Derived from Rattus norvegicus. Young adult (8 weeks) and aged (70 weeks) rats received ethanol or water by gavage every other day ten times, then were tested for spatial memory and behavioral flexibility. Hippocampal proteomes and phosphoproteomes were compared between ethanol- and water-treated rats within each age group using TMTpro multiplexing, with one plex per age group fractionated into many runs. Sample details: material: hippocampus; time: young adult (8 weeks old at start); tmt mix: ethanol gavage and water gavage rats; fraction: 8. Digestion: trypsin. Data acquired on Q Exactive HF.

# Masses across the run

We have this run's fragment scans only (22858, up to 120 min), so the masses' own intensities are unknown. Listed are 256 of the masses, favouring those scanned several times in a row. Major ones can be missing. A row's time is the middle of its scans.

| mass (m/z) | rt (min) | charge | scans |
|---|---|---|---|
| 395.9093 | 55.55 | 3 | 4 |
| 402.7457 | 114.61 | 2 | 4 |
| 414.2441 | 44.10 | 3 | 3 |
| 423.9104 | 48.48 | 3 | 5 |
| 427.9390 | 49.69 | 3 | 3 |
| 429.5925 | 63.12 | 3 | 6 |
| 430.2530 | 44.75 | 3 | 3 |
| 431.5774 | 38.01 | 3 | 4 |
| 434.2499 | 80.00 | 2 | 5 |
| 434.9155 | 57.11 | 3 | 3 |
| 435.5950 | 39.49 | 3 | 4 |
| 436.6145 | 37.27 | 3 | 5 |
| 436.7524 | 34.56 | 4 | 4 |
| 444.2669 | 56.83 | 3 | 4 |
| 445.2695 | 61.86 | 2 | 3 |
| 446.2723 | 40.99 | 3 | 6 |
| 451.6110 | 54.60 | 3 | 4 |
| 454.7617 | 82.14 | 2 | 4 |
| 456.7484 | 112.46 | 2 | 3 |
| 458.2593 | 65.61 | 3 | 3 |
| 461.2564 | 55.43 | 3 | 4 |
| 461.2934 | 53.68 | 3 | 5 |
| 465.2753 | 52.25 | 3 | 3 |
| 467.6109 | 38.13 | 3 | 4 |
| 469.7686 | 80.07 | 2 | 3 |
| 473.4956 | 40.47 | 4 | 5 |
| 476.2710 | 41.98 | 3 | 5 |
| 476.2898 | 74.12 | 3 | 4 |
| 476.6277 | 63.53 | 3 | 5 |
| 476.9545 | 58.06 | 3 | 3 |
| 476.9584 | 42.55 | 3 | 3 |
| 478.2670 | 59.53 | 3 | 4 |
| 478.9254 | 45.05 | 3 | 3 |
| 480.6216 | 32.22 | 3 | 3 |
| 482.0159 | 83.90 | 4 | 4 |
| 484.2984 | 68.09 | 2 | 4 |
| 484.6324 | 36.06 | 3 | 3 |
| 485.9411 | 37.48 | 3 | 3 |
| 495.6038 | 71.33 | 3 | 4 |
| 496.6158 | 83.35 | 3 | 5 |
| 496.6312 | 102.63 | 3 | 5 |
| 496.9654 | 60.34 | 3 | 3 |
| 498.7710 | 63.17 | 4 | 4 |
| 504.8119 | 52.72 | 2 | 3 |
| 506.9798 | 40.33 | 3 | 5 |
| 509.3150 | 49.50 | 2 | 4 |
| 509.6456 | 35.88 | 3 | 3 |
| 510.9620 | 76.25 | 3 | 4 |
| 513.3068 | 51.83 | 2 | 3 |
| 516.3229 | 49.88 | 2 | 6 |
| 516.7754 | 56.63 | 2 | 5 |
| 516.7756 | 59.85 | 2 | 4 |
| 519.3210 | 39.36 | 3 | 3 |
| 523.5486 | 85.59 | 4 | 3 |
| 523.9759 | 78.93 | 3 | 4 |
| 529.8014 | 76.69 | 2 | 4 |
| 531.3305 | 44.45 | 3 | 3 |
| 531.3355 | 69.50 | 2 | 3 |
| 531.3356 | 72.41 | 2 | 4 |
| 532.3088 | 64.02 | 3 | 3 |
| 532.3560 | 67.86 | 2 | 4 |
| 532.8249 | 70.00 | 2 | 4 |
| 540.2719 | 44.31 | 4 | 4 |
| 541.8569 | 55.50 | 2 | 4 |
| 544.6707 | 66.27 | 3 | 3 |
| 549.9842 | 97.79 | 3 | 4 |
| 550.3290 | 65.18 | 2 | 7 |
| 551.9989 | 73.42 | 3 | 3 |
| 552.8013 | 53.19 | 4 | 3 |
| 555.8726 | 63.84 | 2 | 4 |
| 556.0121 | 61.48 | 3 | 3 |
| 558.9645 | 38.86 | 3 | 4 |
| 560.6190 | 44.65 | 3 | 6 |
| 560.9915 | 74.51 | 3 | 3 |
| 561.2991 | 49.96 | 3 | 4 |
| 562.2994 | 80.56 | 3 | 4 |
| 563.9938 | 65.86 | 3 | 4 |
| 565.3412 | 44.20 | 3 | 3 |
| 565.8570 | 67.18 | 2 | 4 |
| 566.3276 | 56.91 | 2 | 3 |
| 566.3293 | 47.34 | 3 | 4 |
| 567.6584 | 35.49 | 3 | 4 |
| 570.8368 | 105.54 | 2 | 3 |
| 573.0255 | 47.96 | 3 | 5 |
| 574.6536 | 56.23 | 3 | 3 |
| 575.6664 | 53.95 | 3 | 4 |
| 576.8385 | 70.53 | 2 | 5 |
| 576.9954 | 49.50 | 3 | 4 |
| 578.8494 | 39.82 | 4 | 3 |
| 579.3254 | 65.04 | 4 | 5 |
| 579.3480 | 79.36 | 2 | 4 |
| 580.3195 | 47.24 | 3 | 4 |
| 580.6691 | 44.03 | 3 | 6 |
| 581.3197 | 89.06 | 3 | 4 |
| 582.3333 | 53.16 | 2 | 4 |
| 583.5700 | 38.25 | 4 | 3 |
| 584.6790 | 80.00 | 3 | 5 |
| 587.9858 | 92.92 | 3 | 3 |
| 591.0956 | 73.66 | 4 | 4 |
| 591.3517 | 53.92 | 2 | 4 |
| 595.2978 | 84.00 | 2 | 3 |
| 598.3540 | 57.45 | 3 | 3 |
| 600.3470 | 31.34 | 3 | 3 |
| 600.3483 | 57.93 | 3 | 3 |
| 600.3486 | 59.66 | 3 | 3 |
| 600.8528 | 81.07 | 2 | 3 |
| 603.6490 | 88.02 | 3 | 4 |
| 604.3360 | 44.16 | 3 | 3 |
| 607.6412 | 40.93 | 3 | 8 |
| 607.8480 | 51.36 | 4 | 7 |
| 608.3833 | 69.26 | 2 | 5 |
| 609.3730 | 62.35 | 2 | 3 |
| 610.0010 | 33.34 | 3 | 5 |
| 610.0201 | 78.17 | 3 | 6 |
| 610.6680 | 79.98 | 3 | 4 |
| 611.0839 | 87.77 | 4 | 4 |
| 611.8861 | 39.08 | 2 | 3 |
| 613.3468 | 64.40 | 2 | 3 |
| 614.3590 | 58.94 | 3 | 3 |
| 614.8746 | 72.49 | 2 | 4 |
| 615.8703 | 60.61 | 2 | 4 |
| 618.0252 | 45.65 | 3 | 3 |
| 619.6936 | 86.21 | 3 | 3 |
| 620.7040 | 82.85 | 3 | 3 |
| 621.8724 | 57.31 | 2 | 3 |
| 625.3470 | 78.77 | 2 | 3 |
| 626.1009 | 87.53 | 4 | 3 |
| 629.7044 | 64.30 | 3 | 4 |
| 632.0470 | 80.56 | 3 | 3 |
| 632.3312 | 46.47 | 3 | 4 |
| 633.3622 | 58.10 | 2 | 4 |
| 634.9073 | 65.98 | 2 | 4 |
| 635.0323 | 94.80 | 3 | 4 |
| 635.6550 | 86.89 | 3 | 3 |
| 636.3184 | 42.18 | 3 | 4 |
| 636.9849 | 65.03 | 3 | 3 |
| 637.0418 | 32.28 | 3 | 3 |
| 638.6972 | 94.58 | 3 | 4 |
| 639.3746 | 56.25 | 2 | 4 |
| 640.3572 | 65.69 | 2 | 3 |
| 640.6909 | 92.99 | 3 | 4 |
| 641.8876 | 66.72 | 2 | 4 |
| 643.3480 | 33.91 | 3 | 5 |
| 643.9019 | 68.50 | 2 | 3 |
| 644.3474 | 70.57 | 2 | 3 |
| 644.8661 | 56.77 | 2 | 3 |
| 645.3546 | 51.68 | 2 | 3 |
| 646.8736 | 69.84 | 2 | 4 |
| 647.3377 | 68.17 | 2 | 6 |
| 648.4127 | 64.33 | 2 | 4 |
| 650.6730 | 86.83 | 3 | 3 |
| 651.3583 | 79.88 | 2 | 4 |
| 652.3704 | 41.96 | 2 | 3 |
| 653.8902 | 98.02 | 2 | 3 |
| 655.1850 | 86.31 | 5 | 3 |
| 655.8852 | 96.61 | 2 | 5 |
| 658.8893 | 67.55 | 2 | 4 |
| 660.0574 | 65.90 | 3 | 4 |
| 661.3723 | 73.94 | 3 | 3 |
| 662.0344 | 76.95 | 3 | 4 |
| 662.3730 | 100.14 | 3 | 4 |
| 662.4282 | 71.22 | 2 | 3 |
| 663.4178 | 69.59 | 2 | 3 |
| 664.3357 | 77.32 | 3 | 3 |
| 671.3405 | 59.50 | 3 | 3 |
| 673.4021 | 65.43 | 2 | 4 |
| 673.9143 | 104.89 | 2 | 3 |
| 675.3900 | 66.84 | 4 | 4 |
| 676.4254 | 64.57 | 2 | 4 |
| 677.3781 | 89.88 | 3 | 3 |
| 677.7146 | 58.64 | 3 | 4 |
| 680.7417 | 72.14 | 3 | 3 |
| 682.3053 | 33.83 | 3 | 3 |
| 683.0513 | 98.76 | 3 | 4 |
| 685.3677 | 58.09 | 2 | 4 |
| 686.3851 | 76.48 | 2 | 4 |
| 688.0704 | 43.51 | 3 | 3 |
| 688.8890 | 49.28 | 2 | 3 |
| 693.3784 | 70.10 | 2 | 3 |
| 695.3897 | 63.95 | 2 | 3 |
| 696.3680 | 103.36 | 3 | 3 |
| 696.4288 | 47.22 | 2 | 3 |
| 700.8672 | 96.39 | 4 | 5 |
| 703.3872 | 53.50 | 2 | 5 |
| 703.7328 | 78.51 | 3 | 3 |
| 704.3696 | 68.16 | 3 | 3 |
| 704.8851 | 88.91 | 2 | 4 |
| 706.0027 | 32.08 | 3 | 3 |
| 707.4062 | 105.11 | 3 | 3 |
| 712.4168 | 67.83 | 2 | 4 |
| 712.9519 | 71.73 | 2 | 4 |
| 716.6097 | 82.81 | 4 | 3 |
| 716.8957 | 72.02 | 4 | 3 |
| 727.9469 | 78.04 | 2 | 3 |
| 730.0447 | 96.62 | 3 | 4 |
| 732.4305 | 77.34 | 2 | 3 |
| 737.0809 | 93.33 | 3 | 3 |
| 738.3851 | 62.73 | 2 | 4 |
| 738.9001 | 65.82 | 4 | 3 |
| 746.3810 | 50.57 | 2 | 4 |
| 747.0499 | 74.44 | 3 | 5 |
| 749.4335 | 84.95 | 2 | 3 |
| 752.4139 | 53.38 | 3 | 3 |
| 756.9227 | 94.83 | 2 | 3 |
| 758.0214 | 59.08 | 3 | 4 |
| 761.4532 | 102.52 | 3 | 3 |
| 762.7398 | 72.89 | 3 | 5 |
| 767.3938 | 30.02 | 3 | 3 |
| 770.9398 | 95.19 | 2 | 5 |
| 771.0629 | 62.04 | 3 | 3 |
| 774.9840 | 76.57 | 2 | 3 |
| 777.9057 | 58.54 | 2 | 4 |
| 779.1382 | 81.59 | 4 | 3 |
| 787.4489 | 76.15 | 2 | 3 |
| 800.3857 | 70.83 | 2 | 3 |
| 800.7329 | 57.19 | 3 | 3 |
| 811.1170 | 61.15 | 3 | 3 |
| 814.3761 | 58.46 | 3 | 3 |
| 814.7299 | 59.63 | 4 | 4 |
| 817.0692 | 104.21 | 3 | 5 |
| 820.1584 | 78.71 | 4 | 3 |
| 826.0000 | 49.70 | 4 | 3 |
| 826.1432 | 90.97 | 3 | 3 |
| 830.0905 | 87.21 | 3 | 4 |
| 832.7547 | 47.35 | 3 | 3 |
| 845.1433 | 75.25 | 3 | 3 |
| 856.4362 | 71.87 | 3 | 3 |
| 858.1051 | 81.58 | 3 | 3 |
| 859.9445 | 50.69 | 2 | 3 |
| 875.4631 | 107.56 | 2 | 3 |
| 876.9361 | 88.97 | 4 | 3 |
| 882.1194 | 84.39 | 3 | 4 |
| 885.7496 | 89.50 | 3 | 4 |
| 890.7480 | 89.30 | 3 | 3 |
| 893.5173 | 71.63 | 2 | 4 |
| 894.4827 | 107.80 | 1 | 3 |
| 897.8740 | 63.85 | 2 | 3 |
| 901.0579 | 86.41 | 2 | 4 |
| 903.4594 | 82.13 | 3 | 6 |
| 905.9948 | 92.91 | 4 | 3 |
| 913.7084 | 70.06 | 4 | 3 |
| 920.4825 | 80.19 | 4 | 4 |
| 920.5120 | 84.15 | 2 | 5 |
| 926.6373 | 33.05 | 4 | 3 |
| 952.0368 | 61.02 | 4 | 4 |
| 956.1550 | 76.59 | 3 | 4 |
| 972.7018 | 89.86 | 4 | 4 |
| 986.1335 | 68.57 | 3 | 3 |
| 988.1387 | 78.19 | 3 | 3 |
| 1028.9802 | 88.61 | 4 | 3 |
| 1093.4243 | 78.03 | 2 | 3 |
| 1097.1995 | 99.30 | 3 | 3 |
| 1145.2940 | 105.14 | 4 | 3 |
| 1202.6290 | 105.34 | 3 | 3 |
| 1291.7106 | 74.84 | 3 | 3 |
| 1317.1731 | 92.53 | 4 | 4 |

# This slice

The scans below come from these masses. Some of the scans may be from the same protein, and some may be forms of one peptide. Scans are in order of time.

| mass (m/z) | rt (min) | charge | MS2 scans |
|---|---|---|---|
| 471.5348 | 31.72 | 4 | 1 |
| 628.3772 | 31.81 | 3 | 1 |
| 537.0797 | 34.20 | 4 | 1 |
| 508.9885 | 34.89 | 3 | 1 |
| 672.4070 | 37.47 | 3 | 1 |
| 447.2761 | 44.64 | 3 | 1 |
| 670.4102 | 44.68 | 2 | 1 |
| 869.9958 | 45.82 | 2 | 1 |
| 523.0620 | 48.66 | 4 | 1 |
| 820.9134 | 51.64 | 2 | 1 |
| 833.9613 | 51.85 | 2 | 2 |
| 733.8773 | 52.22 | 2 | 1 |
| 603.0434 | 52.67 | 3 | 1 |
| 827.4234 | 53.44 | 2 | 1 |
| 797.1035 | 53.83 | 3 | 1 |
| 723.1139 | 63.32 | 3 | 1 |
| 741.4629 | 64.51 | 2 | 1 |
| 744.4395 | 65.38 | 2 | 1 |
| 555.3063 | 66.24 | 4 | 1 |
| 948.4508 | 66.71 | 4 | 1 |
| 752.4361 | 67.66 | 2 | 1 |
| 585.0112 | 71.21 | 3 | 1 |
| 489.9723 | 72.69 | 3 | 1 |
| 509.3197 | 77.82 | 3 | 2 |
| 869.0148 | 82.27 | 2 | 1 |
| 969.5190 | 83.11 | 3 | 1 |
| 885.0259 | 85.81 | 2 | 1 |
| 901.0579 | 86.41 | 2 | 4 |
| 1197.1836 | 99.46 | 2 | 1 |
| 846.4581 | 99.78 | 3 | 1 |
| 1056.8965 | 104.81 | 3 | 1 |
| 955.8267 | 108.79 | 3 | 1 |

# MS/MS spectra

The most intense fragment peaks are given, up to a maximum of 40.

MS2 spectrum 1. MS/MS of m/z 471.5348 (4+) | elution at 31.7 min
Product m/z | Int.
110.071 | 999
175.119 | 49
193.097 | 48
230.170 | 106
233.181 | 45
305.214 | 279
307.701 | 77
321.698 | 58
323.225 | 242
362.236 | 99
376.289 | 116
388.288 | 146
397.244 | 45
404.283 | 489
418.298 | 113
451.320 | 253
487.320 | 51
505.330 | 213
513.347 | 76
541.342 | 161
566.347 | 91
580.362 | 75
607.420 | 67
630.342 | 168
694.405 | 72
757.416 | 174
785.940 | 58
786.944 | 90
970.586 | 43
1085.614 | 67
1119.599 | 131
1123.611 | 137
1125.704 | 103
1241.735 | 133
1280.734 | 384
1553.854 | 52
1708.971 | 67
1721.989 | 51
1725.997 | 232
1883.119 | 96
First choice: [TMTpro]-ISHDK[TMTpro]QDK[TMTpro]
Confidence: 99%
Annotated peaks: y1 (451.320); y2 (566.347); y3 (694.405); y5 (1241.735); b1 (418.298); b2 (505.330); b3^2+ (321.698); b4 (757.416); b5^3+ (397.244); b2-H2O (487.320); parent (1883.119); imm. H (110.071); tag ion (305.214)

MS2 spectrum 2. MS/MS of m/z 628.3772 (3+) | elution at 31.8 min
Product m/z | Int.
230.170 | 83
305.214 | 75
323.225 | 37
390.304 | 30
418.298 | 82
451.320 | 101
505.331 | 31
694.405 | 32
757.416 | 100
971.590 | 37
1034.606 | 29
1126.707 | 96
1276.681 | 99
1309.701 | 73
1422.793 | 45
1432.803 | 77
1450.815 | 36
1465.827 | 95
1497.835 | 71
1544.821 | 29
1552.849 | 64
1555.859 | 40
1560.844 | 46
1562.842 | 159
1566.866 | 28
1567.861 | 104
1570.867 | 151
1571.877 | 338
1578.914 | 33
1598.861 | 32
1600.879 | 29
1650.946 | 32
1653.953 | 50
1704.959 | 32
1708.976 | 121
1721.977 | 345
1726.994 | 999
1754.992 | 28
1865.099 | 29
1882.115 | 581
Same neutral mass as scan 1, in a different charge state and at about the same time. Recurring here: that scan's b1, b2, b4, y1 and y3.
First choice: [TMTpro]-ISHDK[TMTpro]QDK[TMTpro]
Confidence: 90%
Annotated peaks: y1 (451.320); y3 (694.405); y4 (1126.707); y7 (1465.827); b1 (418.298); b2 (505.331); b4 (757.416); b7 (1432.803); a1 (390.304); tag ion (305.214)

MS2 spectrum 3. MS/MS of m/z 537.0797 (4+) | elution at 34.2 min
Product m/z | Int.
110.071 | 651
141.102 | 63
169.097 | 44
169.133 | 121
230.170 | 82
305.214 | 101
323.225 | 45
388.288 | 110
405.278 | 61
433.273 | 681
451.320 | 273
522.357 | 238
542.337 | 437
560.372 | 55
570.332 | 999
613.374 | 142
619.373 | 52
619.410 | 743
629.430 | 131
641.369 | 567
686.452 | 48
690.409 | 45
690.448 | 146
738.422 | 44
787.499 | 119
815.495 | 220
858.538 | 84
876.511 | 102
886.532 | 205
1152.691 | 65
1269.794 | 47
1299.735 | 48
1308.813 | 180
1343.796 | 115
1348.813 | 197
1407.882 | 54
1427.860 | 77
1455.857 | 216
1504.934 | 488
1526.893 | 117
First choice: [TMTpro]-QHAPVK[TMTpro]GEAPAK[TMTpro]
Confidence: 99%
Annotated peaks: y1 (451.320); y2 (522.357); y3 (619.410); y4 (690.448); y6 (876.511); y7 (1308.813); y8 (1407.882); y9 (1504.934); b1 (433.273); b2 (570.332); b3 (641.369); b4 (738.422); b6 (1269.794); b8 (1455.857); b9 (1526.893); a1 (405.278); a2 (542.337); a3 (613.374); a8 (1427.860); int. AP-CO (141.102); int. AP (169.097); int. K[TMTpro]GE (619.373); int. PVK[TMTpro] (629.430); int. PVK[TMTpro]G (686.452); int. K[TMTpro]GEA (690.409); int. PVK[TMTpro]GE (815.495); int. PVK[TMTpro]GEA (886.532); imm. H (110.071); tag ion (305.214)

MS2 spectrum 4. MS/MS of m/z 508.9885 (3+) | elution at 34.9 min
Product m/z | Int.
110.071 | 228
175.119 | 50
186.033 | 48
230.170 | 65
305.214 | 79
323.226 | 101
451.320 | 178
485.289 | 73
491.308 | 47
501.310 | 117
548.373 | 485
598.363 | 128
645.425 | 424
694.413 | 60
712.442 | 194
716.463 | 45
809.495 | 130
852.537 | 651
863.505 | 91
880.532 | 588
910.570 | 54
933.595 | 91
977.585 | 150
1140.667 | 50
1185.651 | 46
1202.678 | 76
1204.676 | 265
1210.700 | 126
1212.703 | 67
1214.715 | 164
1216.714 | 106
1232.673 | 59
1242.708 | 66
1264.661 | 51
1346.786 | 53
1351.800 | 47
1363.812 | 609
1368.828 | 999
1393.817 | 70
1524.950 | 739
First choice: [TMTpro]-RGPPPAPPK[TMTpro]
Confidence: 99%
Annotated peaks: y1 (451.320); y2 (548.373); y3 (645.425); y4 (716.463); y6 (910.570); b4 (712.442); b5 (809.495); b6 (880.532); b7 (977.585); b2-NH3 (501.310); b3-NH3 (598.363); b6-NH3 (863.505); a6 (852.537); parent (1524.950); tag ion (305.214)

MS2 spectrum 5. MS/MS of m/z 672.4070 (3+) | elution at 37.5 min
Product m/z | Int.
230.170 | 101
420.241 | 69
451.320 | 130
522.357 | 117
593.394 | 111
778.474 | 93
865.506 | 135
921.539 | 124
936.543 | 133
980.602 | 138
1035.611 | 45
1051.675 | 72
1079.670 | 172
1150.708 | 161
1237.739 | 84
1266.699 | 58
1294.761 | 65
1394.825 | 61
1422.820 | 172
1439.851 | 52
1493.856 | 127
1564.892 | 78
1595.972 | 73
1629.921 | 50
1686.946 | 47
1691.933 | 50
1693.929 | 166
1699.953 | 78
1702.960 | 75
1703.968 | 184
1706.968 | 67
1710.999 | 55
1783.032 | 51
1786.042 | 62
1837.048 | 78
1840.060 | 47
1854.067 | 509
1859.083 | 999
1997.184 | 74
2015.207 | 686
First choice: [TMTpro]-DK[TMTpro]QVASGQAAK[TMTpro]
Confidence: 99%
Annotated peaks: y1 (451.320); y2 (522.357); y3 (593.394); y5 (778.474); y6 (865.506); y7 (936.543); y8 (1035.611); y10 (1595.972); b1 (420.241); b3 (980.602); b4 (1079.670); b5 (1150.708); b6 (1237.739); b7 (1294.761); b8 (1422.820); b9 (1493.856); b10 (1564.892); a4 (1051.675); a8 (1394.825); parent (2015.207)

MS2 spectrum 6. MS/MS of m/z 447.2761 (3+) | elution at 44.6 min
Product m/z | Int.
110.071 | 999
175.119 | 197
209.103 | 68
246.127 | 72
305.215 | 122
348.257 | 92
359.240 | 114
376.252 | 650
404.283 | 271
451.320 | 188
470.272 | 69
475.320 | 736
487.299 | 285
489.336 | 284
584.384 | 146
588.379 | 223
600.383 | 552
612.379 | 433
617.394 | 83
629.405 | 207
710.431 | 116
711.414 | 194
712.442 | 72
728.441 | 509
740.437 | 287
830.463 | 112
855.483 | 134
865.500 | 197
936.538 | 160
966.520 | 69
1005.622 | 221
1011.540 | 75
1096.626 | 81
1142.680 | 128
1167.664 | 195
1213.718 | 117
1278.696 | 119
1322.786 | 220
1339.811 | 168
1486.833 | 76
First choice: [TMTpro]-VAHQLQALR
Confidence: 99%
Annotated peaks: y1 (175.119); y3 (359.240); y4 (487.299); y5 (600.383); y6 (728.441); y7 (865.500); y8 (936.538); b1 (404.283); b2 (475.320); b3 (612.379); b4 (740.437); y4-NH3 (470.272); y6-NH3 (711.414); a3 (584.384); a4 (712.442); parent (1339.811); int. AH (209.103); imm. H (110.071); tag ion (305.215)

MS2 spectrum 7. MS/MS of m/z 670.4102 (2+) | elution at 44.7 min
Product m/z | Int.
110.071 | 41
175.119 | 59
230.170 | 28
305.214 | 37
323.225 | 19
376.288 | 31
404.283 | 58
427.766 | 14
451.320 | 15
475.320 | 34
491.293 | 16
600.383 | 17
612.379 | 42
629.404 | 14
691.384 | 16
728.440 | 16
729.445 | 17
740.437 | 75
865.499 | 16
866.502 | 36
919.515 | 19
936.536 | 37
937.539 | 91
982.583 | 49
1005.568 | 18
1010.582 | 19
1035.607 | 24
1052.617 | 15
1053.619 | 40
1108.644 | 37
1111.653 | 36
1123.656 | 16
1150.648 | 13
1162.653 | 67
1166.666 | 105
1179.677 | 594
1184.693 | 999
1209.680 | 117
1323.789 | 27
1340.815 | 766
The same neutral mass as scan 6, in a different charge state and at about the same time. Recurring here: scan 6's b2, b3, b4, y1, y5, y6, y7 and y8.
First choice: [TMTpro]-VAHQLQALR
Confidence: 90%
Annotated peaks: y1 (175.119); y5 (600.383); y6 (728.440); y7 (865.499); y8 (936.536); b1 (404.283); b2 (475.320); b3 (612.379); b4 (740.437); b6^2+ (491.293); b7 (1052.617); y8-NH3 (919.515); a1 (376.288); imm. H (110.071); tag ion (305.214)

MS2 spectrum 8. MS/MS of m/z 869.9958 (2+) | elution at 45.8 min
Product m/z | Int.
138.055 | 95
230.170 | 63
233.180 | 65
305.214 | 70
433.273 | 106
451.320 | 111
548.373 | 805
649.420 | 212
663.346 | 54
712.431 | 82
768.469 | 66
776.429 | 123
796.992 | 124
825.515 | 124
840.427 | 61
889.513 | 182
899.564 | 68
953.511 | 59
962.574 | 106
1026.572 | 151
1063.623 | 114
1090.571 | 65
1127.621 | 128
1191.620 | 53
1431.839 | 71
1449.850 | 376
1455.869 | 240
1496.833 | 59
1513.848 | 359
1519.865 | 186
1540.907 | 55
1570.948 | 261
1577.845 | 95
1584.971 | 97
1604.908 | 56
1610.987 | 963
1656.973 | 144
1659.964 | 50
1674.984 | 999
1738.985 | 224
First choice: [TMTpro]-QM[Oxidation]M[Oxidation]LIHTPK[TMTpro]
Confidence: 99%
Annotated peaks: y1 (451.320); y2 (548.373); y3 (649.420); y5 (899.564); b1 (433.273); b4 (840.427); b5 (953.511); b6 (1090.571); b7 (1191.620); y4-H2O (768.469); b3-CH4SO (663.346); b4-CH4SO (776.429); b5-CH4SO (889.513); b6-CH4SO (1026.572); b7-CH4SO (1127.621); parent (1738.985); tag ion (305.214)

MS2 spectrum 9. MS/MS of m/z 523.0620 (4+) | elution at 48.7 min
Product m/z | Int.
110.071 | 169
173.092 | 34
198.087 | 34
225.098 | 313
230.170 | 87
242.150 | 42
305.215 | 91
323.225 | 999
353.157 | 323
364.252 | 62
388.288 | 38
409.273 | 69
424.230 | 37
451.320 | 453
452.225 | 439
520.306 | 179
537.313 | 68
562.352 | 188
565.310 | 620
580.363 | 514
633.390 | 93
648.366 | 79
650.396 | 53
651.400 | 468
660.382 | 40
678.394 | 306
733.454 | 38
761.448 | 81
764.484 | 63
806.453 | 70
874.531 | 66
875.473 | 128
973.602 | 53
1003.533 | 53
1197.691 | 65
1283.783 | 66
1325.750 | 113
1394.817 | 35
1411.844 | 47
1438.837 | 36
First choice: [TMTpro]-SHQVLLQSQLAEK[TMTpro]
Confidence: 90%
Annotated peaks: y1 (451.320); y2 (580.363); y3 (651.400); y4 (764.484); b8 (1197.691); b9 (1325.750); b10 (1438.837); y2-H2O (562.352); y3-H2O (633.390); y5-H2O (874.531); a1 (364.252); imm. H (110.071); tag ion (305.215)

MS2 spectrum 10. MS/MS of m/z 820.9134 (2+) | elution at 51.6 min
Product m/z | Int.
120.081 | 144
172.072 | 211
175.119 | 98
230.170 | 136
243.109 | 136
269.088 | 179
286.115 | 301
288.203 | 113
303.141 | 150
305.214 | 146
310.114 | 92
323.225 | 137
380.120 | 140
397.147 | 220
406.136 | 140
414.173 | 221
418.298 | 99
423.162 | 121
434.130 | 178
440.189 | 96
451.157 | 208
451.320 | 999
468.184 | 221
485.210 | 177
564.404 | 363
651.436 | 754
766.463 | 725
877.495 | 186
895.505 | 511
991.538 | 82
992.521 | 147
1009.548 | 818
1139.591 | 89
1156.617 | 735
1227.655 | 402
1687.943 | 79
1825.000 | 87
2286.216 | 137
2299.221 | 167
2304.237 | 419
First choice: NGNQAFNEDSLK[TMTpro]
Confidence: 99%
Annotated peaks: y1 (451.320); y2 (564.404); y3 (651.436); y4 (766.463); y5 (895.505); y6 (1009.548); y7 (1156.617); y8 (1227.655); b2 (172.072); b3 (286.115); b4 (414.173); b5 (485.210); y5-H2O (877.495); y6-H2O (991.538); y6-NH3 (992.521); y7-NH3 (1139.591); b3-NH3 (269.088); b4-NH3 (397.147); b5-NH3 (468.184); int. NQ (243.109); imm. F (120.081); tag ion (305.214)

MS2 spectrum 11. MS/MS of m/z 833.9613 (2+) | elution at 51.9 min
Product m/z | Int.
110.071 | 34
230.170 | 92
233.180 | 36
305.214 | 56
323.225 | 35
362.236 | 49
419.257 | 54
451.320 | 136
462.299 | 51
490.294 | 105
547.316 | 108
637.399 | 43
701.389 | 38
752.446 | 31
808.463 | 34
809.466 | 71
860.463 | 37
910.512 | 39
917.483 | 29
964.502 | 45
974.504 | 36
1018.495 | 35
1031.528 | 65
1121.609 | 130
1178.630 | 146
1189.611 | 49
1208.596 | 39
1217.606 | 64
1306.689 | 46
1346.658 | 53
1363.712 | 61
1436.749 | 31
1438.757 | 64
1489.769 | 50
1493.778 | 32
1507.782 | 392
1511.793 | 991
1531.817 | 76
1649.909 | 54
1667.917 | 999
First choice: [TMTpro]-GGAGPGGTGGGWK[TMTpro]
Confidence: 90%
Annotated peaks: y1 (451.320); y2 (637.399); y5 (808.463); b1 (362.236); b2 (419.257); b3 (490.294); b4 (547.316); b6 (701.389); a3 (462.299); tag ion (305.214)

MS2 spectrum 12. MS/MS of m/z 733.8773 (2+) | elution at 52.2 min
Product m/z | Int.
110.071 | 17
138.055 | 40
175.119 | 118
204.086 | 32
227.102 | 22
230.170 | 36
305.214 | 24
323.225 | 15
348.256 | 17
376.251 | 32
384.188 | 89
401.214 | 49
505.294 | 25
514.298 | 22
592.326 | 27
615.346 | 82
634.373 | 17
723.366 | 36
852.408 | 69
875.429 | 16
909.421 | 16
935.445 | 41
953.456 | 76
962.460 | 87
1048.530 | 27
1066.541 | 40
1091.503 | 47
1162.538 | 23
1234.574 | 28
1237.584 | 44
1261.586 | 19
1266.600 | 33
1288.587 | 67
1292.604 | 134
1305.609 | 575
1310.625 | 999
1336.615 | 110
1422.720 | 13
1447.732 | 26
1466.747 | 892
First choice: [TMTpro]-AESMETLPER
Confidence: 99%
Annotated peaks: y1 (175.119); y3 (401.214); y4 (514.298); y5 (615.346); y7 (875.429); y8 (962.460); y9 (1091.503); b1 (376.251); b2 (505.294); b3 (592.326); b4 (723.366); b5 (852.408); b6 (953.456); b7 (1066.541); y3-NH3 (384.188); b6-H2O (935.445); b7-H2O (1048.530); a1 (348.256); parent (1466.747); tag ion (305.214)

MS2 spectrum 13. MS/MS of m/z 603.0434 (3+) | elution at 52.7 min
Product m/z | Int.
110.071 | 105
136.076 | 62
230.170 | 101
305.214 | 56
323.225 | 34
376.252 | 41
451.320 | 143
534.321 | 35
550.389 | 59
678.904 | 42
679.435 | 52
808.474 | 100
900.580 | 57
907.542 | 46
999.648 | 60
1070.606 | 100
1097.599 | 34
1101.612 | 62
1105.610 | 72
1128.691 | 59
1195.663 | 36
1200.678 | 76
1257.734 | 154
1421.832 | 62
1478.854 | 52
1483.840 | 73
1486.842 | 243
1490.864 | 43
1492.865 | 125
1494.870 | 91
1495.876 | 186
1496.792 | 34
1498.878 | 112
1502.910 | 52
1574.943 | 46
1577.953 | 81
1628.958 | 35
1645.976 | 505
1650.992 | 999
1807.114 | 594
First choice: [TMTpro]-K[TMTpro]YVEEVK[TMTpro]
Confidence: 99%
Annotated peaks: y1 (451.320); y2 (550.389); y3 (679.435); y4 (808.474); y5 (907.542); y6 (1070.606); b2 (900.580); b3 (999.648); b4 (1128.691); b5 (1257.734); b6^2+ (678.904); parent (1807.114); imm. Y (136.076); tag ion (305.214)

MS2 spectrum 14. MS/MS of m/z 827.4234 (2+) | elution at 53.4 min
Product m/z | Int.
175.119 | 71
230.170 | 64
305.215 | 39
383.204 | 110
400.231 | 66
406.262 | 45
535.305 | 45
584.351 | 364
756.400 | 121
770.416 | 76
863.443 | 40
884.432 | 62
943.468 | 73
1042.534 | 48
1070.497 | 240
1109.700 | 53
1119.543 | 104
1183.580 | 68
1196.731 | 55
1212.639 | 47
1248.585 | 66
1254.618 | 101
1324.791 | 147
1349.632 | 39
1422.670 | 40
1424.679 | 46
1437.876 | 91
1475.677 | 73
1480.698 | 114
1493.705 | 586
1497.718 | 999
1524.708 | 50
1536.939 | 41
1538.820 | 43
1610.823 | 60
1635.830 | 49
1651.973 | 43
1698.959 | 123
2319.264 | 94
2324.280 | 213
First choice: [TMTpro]-TEGYEADLAPQR
Confidence: 99%
Annotated peaks: y1 (175.119); y3 (400.231); y5 (584.351); y7 (770.416); y10 (1119.543); y11 (1248.585); b1 (406.262); b2 (535.305); b5 (884.432); b7 (1070.497); b8 (1183.580); b9 (1254.618); y3-NH3 (383.204); tag ion (305.215)

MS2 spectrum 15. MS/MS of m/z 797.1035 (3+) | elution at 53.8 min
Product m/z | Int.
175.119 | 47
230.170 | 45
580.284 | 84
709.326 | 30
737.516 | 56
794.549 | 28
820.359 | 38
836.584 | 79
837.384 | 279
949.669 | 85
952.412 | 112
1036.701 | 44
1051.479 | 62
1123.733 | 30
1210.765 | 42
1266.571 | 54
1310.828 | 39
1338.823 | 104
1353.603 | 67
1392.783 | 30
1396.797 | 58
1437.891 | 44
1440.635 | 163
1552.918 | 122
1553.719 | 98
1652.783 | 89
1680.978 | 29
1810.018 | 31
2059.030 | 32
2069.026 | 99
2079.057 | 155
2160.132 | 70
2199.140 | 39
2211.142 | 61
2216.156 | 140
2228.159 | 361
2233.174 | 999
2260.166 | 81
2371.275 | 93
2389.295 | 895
First choice: [TMTpro]-K[TMTpro]VISSSQVDQESGFNR
Confidence: 99%
Annotated peaks: y1 (175.119); y5 (580.284); y6 (709.326); y7 (837.384); y8 (952.412); y9 (1051.479); y11 (1266.571); y12 (1353.603); y13 (1440.635); y14 (1553.719); y15 (1652.783); b1 (737.516); b2 (836.584); b3 (949.669); b4 (1036.701); b5 (1123.733); b6 (1210.765); b7 (1338.823); b8 (1437.891); b9 (1552.918); b10 (1680.978); b11 (1810.018); y7-NH3 (820.359); a7 (1310.828); parent (2389.295)

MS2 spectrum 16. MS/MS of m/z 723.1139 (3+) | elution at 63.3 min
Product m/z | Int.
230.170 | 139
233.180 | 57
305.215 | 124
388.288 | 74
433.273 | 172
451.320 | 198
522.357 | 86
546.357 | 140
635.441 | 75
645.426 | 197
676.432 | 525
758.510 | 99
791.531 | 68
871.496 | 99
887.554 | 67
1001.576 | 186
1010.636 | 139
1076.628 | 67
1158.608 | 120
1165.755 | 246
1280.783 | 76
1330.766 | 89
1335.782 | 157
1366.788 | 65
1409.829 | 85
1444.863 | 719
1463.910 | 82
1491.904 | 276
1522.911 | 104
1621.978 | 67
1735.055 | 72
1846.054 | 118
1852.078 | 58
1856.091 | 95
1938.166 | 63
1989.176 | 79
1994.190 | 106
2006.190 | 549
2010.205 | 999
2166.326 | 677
First choice: [TMTpro]-QLVLENGK[TMTpro]PQK[TMTpro] isolated at M+1
Confidence: 90%
Annotated peaks: y1 (451.320); y3 (676.432); y5 (1165.755); b1 (433.273); b2 (546.357); b3 (645.426); b4 (758.510); b5 (887.554); tag ion (305.215)

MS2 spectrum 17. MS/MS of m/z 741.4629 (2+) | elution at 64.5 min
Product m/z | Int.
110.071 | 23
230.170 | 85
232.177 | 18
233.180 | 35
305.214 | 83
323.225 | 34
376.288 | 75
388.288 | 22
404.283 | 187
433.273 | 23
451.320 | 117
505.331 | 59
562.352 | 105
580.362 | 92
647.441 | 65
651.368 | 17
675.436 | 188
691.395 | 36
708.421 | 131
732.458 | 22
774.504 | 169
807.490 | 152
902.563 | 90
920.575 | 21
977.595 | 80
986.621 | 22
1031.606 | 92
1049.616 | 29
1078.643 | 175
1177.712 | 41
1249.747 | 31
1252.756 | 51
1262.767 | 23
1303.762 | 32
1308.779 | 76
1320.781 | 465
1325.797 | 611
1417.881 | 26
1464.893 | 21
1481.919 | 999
First choice: [TMTpro]-VTGIVQEK[TMTpro]
Confidence: 99%
Annotated peaks: y1 (451.320); y2 (580.362); y3 (708.421); y4 (807.490); y5 (920.575); y6 (977.595); y7 (1078.643); b1 (404.283); b2 (505.331); b3 (562.352); b4 (675.436); b5 (774.504); b6 (902.563); b7 (1031.606); y3-NH3 (691.395); a1 (376.288); a4 (647.441); parent-H2O^2+ (732.458); parent (1481.919); tag ion (305.214)

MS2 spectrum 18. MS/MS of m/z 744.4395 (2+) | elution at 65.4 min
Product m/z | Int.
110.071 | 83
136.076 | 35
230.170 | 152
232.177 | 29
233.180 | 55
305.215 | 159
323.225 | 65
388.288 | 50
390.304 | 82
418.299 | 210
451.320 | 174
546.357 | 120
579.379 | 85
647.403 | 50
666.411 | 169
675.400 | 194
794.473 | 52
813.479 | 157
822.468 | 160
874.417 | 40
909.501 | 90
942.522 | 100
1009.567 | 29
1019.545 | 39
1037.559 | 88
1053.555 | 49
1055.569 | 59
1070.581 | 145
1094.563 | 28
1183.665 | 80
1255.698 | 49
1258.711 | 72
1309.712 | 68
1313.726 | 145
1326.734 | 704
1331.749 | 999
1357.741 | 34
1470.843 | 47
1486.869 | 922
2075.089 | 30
First choice: [TMTpro]-LQEFSQK[TMTpro]
Confidence: 99%
Annotated peaks: y1 (451.320); y2 (579.379); y3 (666.411); y4 (813.479); y5 (942.522); y6 (1070.581); b1 (418.299); b2 (546.357); b3 (675.400); b4 (822.468); b5 (909.501); b6 (1037.559); y6-NH3 (1053.555); b6-H2O (1019.545); a1 (390.304); a3 (647.403); a4 (794.473); a6 (1009.567); tag ion (305.215)

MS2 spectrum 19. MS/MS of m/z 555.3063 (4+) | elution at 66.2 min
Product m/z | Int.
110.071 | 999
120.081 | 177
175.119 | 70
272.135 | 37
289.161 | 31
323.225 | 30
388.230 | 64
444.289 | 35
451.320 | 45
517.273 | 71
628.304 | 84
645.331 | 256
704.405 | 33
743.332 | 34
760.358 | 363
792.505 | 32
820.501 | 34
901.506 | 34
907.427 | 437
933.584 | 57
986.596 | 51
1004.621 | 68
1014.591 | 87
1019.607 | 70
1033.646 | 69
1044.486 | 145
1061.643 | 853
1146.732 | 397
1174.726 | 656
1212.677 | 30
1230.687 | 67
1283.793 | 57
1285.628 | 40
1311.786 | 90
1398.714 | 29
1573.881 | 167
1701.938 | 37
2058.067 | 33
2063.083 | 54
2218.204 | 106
First choice: [TMTpro]-RPYVIAGLHFDQEVNR
Confidence: 99%
Annotated peaks: y1 (175.119); y2 (289.161); y3 (388.230); y4 (517.273); y5 (645.331); y6 (760.358); y7 (907.427); y8 (1044.486); y11 (1285.628); y12 (1398.714); b4 (820.501); b5 (933.584); b6 (1004.621); b7 (1061.643); b8 (1174.726); b9 (1311.786); b11 (1573.881); b12 (1701.938); y2-NH3 (272.135); y5-NH3 (628.304); y6-NH3 (743.332); b3-NH3 (704.405); a4 (792.505); a7 (1033.646); a8 (1146.732); a9 (1283.793); parent (2218.204); imm. H (110.071); imm. F (120.081)

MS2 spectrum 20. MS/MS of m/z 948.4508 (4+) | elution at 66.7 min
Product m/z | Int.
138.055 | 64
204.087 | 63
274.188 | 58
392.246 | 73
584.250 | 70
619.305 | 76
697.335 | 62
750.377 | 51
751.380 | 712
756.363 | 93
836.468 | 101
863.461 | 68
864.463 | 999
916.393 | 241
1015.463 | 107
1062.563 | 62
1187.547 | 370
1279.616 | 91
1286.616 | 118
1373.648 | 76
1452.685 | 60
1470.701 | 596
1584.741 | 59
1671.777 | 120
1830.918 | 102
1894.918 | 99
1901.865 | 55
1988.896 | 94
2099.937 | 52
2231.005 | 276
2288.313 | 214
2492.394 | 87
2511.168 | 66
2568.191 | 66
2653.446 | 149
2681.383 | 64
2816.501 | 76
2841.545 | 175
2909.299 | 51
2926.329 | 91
First choice: [TMTpro]-SETEIPTC[Carbamidomethyl]GPALNQSTESNPSVATVC[Carbamidomethyl]HSEEVR
Confidence: 99%
Annotated peaks: y2 (274.188); y5 (619.305); y6 (756.363); y7 (916.393); y8 (1015.463); y10 (1187.547); y11 (1286.616); y12 (1373.648); y13 (1470.701); y14 (1584.741); y15 (1671.777); y17 (1901.865); y18 (1988.896); y20 (2231.005); b1 (392.246); b4 (751.380); b5 (864.463); b7 (1062.563); b9 (1279.616); y13-H2O (1452.685); y19-NH3 (2099.937); y27-H2O (2909.299); a5 (836.468); int. PTC[Carbamidomethyl]GPA (584.250)

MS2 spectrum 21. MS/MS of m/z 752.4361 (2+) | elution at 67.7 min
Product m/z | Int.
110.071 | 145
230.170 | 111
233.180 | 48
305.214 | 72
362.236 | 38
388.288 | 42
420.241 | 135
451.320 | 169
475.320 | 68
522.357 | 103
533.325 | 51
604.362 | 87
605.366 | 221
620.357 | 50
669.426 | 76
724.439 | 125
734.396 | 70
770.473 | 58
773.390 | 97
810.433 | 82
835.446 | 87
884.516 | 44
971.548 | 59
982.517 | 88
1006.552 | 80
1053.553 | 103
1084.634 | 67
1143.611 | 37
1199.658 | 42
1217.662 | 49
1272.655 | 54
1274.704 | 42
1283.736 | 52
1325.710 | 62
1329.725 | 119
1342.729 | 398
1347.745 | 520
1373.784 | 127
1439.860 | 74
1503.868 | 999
First choice: [TMTpro]-DLSNTFAK[TMTpro]
Confidence: 99%
Annotated peaks: y1 (451.320); y2 (522.357); y3 (669.426); y4 (770.473); y5 (884.516); y6 (971.548); y7 (1084.634); b1 (420.241); b2 (533.325); b3 (620.357); b4 (734.396); b5 (835.446); b6 (982.517); b7 (1053.553); parent (1503.868); tag ion (305.214)
Another precursor seems to contribute: [TMTpro]-GLYDGPVHEVM[Oxidation]LPAK[TMTpro]PGSGTQAR [z=4] - b2 (475.320); y8 (773.390); b5 (810.433); b7 (1006.552); b8 (1143.611); b9 (1272.655); y11 (1373.784)

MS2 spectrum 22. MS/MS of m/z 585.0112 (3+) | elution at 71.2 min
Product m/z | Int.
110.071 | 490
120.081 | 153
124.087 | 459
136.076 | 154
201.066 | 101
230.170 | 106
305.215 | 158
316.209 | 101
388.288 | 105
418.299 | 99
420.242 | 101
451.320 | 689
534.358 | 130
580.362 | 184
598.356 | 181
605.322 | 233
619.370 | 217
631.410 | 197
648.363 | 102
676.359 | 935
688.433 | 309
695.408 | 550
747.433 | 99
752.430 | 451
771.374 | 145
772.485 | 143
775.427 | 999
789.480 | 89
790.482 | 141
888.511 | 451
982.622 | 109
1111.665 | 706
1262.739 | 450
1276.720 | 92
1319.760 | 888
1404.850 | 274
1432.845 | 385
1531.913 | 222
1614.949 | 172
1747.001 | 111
First choice: [TMTpro]-DQGAVLLGPM[Oxidation]K[TMTpro]
Confidence: 99%
Annotated peaks: y1 (451.320); y2 (598.356); y3 (695.408); y4 (752.430); b1 (420.242); b3 (605.322); b4 (676.359); b5 (775.427); b6 (888.511); y2-CH4SO (534.358); y3-CH4SO (631.410); y4-CH4SO (688.433); a4 (648.363); a5 (747.433); tag ion (305.215)

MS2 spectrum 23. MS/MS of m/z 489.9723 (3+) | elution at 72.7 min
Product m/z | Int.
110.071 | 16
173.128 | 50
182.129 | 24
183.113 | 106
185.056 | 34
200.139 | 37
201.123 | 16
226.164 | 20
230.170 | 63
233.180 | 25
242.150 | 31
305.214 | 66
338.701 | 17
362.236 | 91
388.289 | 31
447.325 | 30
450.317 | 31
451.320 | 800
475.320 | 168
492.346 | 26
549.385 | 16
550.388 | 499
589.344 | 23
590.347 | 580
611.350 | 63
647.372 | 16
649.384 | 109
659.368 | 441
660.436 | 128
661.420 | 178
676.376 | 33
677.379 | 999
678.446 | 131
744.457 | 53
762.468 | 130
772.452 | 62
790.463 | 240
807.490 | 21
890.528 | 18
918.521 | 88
First choice: [TMTpro]-GLDSLQVK[TMTpro]
Confidence: 99%
Annotated peaks: y1 (451.320); y1^2+ (226.164); y2 (550.388); y3 (678.446); b1 (362.236); b2 (475.320); b3 (590.347); b4 (677.379); b5 (790.463); b6 (918.521); y3-H2O (660.436); y3-NH3 (661.420); b4-H2O (659.368); b5-H2O (772.452); a2 (447.325); a4 (649.384); a5 (762.468); a6 (890.528); int. SL-CO (173.128); int. SL-H2O (183.113); int. SL (201.123); int. LQ (242.150); tag ion (305.214)

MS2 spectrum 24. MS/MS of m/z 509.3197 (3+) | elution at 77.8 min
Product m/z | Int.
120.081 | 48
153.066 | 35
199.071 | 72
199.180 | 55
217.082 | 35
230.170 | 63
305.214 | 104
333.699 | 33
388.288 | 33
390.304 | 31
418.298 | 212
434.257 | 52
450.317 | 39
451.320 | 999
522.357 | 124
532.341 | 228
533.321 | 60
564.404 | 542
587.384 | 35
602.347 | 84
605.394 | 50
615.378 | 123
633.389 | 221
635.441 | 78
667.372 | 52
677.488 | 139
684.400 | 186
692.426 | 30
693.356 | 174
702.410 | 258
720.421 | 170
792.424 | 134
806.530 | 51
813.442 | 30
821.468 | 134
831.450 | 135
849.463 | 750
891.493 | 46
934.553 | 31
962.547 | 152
First choice: [TMTpro]-LNTSELIK[TMTpro]
Confidence: 99%
Annotated peaks: y1 (451.320); y2 (564.404); y3 (677.488); y4 (806.530); b1 (418.298); b2 (532.341); b3 (633.389); b4 (720.421); b5 (849.463); b6 (962.547); b3-H2O (615.378); b4-H2O (702.410); b5-H2O (831.450); a1 (390.304); a3 (605.394); a4 (692.426); a5 (821.468); a6 (934.553); int. SE-H2O (199.071); int. SE (217.082); tag ion (305.214)

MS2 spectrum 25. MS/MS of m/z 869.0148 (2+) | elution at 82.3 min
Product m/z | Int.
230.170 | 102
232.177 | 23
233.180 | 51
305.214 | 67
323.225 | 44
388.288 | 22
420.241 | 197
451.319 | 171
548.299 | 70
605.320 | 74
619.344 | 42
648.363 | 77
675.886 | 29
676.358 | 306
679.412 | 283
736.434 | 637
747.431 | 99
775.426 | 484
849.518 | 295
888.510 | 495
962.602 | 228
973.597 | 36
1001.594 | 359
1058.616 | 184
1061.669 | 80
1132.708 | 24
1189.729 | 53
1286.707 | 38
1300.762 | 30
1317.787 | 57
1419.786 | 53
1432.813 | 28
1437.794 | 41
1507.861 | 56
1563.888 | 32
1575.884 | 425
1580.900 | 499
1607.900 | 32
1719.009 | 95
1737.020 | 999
Relative to scan 22, the neutral mass is about 16.00 Da lighter. The peaks in common include scan 22's b1, b3, b4, b5, b6 and y1. Moved by the same mass: that scan's y3 to 679.412, y4 to 736.434.
First choice: [TMTpro]-DQGAVLLGPMK[TMTpro]
Confidence: 99%
Annotated peaks: y1 (451.319); y3 (679.412); y4 (736.434); y5 (849.518); y6 (962.602); y7 (1061.669); y8 (1132.708); y9 (1189.729); y10 (1317.787); b1 (420.241); b2 (548.299); b3 (605.320); b4 (676.358); b5 (775.426); b6 (888.510); b7 (1001.594); b8 (1058.616); b10 (1286.707); y10-NH3 (1300.762); a4 (648.363); a5 (747.431); a7 (973.597); parent (1737.020); tag ion (305.214)

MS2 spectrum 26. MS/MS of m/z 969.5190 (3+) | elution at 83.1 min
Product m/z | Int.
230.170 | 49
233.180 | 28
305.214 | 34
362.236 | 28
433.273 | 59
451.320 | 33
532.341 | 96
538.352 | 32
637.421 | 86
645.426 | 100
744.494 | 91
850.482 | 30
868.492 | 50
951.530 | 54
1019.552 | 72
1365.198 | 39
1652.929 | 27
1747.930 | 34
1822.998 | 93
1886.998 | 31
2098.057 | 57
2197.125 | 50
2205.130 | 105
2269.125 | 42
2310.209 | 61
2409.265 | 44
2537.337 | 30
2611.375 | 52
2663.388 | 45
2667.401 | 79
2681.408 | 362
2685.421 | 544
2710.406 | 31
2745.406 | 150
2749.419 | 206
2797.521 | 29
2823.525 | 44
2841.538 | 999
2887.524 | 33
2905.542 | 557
First choice: [TMTpro]-GAVLVC[Carbamidomethyl]DM[Oxidation]SSNFLSRPVDVSK[TMTpro] isolated at M+1
Confidence: 98%
Annotated peaks: y1 (451.320); y2 (538.352); y3 (637.421); y12 (1652.929); y14 (1886.998); b1 (362.236); b2 (433.273); b3 (532.341); b4 (645.426); b5 (744.494); b7 (1019.552); b18 (2269.125); y14-CH4SO (1822.998); y16-CH4SO (2098.057); y17-CH4SO (2197.125); y18-CH4SO (2310.209); y19-CH4SO (2409.265); b18-CH4SO (2205.130); parent (2905.542); tag ion (305.214)

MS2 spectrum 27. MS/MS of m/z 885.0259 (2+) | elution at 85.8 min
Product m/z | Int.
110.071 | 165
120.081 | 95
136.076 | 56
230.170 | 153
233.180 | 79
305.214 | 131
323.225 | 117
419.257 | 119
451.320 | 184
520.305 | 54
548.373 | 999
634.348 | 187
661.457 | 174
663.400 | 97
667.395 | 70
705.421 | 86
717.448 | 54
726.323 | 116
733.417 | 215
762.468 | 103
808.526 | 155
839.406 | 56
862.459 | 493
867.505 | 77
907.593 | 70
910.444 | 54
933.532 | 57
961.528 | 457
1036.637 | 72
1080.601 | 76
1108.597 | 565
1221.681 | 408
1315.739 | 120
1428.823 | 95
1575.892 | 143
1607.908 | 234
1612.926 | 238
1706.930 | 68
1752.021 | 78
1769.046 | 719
First choice: [TMTpro]-NTNVEVFLPK[TMTpro]
Confidence: 99%
Annotated peaks: y1 (451.320); y2 (548.373); y3 (661.457); y4 (808.526); y5 (907.593); y6 (1036.637); b1 (419.257); b2 (520.305); b3 (634.348); b4 (733.417); b5 (862.459); b6 (961.528); b7 (1108.597); b8 (1221.681); y9-NH3^2+ (667.395); a4 (705.421); a6 (933.532); a7 (1080.601); parent (1769.046); imm. F (120.081); tag ion (305.214)

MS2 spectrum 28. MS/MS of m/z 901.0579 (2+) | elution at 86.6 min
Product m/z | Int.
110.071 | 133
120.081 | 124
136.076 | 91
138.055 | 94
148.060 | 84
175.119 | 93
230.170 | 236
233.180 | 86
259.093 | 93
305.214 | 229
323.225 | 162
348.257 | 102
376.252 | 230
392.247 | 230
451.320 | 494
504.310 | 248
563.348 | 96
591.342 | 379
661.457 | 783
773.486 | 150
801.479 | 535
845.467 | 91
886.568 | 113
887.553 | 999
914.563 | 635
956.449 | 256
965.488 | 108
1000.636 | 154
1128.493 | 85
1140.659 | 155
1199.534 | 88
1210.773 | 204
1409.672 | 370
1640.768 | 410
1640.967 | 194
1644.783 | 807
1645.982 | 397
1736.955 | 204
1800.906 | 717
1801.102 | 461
First choice: [TMTpro]-AQSPLLPEPLK[TMTpro]
Confidence: 99%
Annotated peaks: y1 (451.320); y3 (661.457); y5 (887.553); y6 (1000.636); y8 (1210.773); b1 (376.252); b2 (504.310); b3 (591.342); b5 (801.479); b6 (914.563); b8 (1140.659); a1 (348.257); a3 (563.348); a5 (773.486); a6 (886.568); parent (1801.102); tag ion (305.214)

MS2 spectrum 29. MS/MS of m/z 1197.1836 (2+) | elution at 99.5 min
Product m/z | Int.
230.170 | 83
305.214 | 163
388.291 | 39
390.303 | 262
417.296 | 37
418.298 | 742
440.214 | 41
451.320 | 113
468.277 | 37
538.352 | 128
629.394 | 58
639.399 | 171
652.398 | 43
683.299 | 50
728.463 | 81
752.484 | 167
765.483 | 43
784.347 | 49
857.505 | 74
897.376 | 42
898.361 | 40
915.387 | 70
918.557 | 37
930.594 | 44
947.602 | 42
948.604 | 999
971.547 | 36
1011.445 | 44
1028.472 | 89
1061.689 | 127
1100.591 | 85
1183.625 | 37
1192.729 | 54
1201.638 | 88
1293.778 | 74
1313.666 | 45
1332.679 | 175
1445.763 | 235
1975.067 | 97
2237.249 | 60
First choice: [TMTpro]-IPNVENETMIPVLTSK[TMTpro]
Confidence: 99%
Annotated peaks: y1 (451.320); y2 (538.352); y3 (639.399); y4 (752.484); y6 (948.604); y7 (1061.689); y8 (1192.729); y9 (1293.778); b1 (418.298); b3 (629.394); b4 (728.463); b5 (857.505); b6 (971.547); b7 (1100.591); b8 (1201.638); b9 (1332.679); b10 (1445.763); y6-H2O (930.594); b8-H2O (1183.625); a1 (390.303); int. PNVE (440.214); int. PNVENE (683.299); tag ion (305.214)

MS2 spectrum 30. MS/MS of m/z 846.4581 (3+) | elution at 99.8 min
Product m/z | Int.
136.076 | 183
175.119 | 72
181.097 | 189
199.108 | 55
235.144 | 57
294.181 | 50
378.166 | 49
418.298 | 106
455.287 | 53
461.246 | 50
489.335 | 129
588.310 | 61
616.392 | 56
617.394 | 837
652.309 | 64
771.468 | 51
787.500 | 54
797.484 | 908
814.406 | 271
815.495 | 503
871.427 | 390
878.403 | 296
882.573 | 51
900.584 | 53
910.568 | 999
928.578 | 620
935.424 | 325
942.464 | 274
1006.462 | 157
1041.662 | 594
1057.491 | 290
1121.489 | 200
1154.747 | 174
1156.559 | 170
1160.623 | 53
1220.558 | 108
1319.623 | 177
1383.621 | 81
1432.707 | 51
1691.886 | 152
First choice: [TMTpro]-IAQPTLLLYVDAGPETM[Oxidation]TQR
Confidence: 99%
Annotated peaks: y1 (175.119); y5 (652.309); y7 (878.403); y8 (935.424); y9 (1006.462); y10 (1121.489); y11 (1220.558); y12 (1383.621); b1 (418.298); b2 (489.335); b3 (617.394); b5 (815.495); b6 (928.578); b7 (1041.662); b8 (1154.747); y5-CH4SO (588.310); y7-CH4SO (814.406); y8-CH4SO (871.427); y9-CH4SO (942.464); y10-CH4SO (1057.491); y11-CH4SO (1156.559); y12-CH4SO (1319.623); y13-CH4SO (1432.707); b5-H2O (797.484); b6-H2O (910.568); a5 (787.500); a6 (900.584); int. PT-H2O (181.097); int. PT (199.108); int. YVD (378.166); imm. Y (136.076)

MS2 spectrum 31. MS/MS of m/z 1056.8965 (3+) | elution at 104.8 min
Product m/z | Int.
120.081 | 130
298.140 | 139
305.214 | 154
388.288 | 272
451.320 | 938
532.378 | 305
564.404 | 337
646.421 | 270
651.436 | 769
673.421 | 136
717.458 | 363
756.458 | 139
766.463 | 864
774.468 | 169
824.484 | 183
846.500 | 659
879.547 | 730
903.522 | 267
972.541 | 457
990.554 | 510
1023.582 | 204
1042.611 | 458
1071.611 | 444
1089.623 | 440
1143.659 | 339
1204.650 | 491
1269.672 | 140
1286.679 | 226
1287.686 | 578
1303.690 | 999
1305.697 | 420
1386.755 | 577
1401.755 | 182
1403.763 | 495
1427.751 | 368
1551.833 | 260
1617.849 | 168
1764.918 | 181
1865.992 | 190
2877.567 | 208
First choice: K[TMTpro]VNAEGSVDTVFSQVC[Carbamidomethyl]TYLDSLK[TMTpro]
Confidence: 99%
Annotated peaks: y1 (451.320); y2 (564.404); y3 (651.436); y4 (766.463); y5 (879.547); y6 (1042.611); y7 (1143.659); y8 (1303.690); y11 (1617.849); y12 (1764.918); b2 (532.378); b3 (646.421); b4 (717.458); b5 (846.500); b6 (903.522); b7 (990.554); b8 (1089.623); b9 (1204.650); b10 (1305.697); b12 (1551.833); b15 (1865.992); b7-H2O (972.541); b8-H2O (1071.611); b10-H2O (1287.686); b11-H2O (1386.755); imm. F (120.081); tag ion (305.214)

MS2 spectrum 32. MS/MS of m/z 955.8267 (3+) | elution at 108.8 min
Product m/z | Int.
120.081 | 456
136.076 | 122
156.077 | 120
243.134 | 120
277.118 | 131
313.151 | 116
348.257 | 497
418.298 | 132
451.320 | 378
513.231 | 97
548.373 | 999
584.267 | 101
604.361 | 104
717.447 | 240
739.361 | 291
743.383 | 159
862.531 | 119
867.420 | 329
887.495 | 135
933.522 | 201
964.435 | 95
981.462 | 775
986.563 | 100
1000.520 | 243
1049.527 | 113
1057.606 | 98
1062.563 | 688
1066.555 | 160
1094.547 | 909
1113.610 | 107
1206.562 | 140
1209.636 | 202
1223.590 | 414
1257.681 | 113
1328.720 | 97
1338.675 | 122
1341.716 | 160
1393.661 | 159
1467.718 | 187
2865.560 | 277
First choice: [TMTpro]-ADTM[Oxidation]QNIESTIVELGSIFQQLAH
Confidence: 90%
Annotated peaks: y1 (156.077); y6 (743.383); y9 (1000.520); y10 (1113.610); y12 (1341.716); b4 (739.361); b5 (867.420); b6 (981.462); b7 (1094.547); b8 (1223.590); b6-NH3 (964.435); b8-NH3 (1206.562); b10-H2O (1393.661); a1 (348.257); a7 (1066.555); int. IE (243.134); imm. F (120.081)

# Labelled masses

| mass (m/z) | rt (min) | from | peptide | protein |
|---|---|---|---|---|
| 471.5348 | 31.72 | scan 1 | [TMTpro]-ISHDK[TMTpro]QDK[TMTpro] | Prex2 |
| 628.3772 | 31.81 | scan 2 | [TMTpro]-ISHDK[TMTpro]QDK[TMTpro] | Prex2 |
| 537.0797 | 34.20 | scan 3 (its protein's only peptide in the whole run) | [TMTpro]-QHAPVK[TMTpro]GEAPAK[TMTpro] | Slc35d1 (rests on one peptide) |
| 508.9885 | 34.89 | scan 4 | [TMTpro]-RGPPPAPPK[TMTpro] | Raph1 |
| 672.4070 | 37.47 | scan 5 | [TMTpro]-DK[TMTpro]QVASGQAAK[TMTpro] | Map6 |
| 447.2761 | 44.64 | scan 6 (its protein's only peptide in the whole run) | [TMTpro]-VAHQLQALR | Chga (rests on one peptide) |
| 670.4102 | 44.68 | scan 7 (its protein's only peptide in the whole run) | [TMTpro]-VAHQLQALR | Chga (rests on one peptide) |
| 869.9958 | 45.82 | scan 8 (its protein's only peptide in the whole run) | [TMTpro]-QM[Oxidation]M[Oxidation]LIHTPK[TMTpro] | Mt-atp6 (rests on one peptide) |
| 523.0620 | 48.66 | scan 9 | [TMTpro]-SHQVLLQSQLAEK[TMTpro] | Uso1 |
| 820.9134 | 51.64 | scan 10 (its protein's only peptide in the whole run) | NGNQAFNEDSLK[TMTpro] | Lamtor2 (rests on one peptide) |
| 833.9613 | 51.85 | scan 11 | [TMTpro]-GGAGPGGTGGGWK[TMTpro] | Glg1 |
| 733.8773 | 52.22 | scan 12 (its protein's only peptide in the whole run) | [TMTpro]-AESMETLPER | Kcnh1 (rests on one peptide) |
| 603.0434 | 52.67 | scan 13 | [TMTpro]-K[TMTpro]YVEEVK[TMTpro] | Prex2 |
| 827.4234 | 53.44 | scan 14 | [TMTpro]-TEGYEADLAPQR | Zpr1 |
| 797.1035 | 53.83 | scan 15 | [TMTpro]-K[TMTpro]VISSSQVDQESGFNR | Pja2 |
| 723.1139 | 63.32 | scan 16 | [TMTpro]-QLVLENGK[TMTpro]PQK[TMTpro] isolated at M+1 | - |
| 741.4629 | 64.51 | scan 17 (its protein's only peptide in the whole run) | [TMTpro]-VTGIVQEK[TMTpro] | Rnf123 (rests on one peptide) |
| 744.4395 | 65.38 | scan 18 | [TMTpro]-LQEFSQK[TMTpro] | Zpr1 |
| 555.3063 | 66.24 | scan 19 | [TMTpro]-RPYVIAGLHFDQEVNR | Pcyt2 |
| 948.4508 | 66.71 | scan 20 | [TMTpro]-SETEIPTC[Carbamidomethyl]GPALNQSTESNPSVATVC[Carbamidomethyl]HSEEVR | Pja2 |
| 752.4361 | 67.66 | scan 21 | [TMTpro]-DLSNTFAK[TMTpro] | Stx5 |
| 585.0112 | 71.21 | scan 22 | [TMTpro]-DQGAVLLGPM[Oxidation]K[TMTpro] | Map6 |
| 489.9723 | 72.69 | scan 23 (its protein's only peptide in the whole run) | [TMTpro]-GLDSLQVK[TMTpro] | Fam185a (rests on one peptide) |
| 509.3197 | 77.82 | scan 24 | [TMTpro]-LNTSELIK[TMTpro] | Clcn3 |
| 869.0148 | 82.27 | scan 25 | [TMTpro]-DQGAVLLGPMK[TMTpro] | Map6 |
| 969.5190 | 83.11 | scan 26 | [TMTpro]-GAVLVC[Carbamidomethyl]DM[Oxidation]SSNFLSRPVDVSK[TMTpro] isolated at M+1 | Psat1 |
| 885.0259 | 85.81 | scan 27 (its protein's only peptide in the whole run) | [TMTpro]-NTNVEVFLPK[TMTpro] | Serpinb9 (rests on one peptide) |
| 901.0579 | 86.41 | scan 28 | [TMTpro]-AQSPLLPEPLK[TMTpro] | Map6 |
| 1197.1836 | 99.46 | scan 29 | [TMTpro]-IPNVENETMIPVLTSK[TMTpro] | Atp2c1 |
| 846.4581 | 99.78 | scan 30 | [TMTpro]-IAQPTLLLYVDAGPETM[Oxidation]TQR | Ak1 |
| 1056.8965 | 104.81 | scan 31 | K[TMTpro]VNAEGSVDTVFSQVC[Carbamidomethyl]TYLDSLK[TMTpro] | Ak1 |
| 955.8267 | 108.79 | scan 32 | [TMTpro]-ADTM[Oxidation]QNIESTIVELGSIFQQLAH | Stx5 |

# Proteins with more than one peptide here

- Scans 1, 2 and 13: 2 peptides of Phosphatidylinositol-3,4,5-trisphosphate-dependent Rac exchange factor 2 (Prex2, A0ABK0L6V7). These scans cover residues 1142-1149 and 1230-1236 of its 1598 residues.
- Scans 5, 22, 25 and 28: 3 peptides of Microtubule-associated protein 6 (Map6, Q63560). These scans cover residues 574-584, 690-700 and 734-744 of its 952 residues.
- Scans 14 and 18: 2 peptides of Zinc finger protein ZPR1 (Zpr1, A6J476). These scans cover residues 384-390 and 448-459 of its 459 residues.
- Scans 15 and 20: 2 peptides of E3 ubiquitin-protein ligase Praja-2 (Pja2, Q63364). These scans cover residues 98-129 and 317-332 of its 707 residues.
- Scans 21 and 32: 2 peptides of Syntaxin-5 (Stx5, Q08851). These scans cover residues 104-111 and 270-292 of its 355 residues.
- Scans 30 and 31: 2 peptides of Adenylate kinase isoenzyme 1 (Ak1, P39069). These scans cover residues 109-128 and 172-194 of its 194 residues.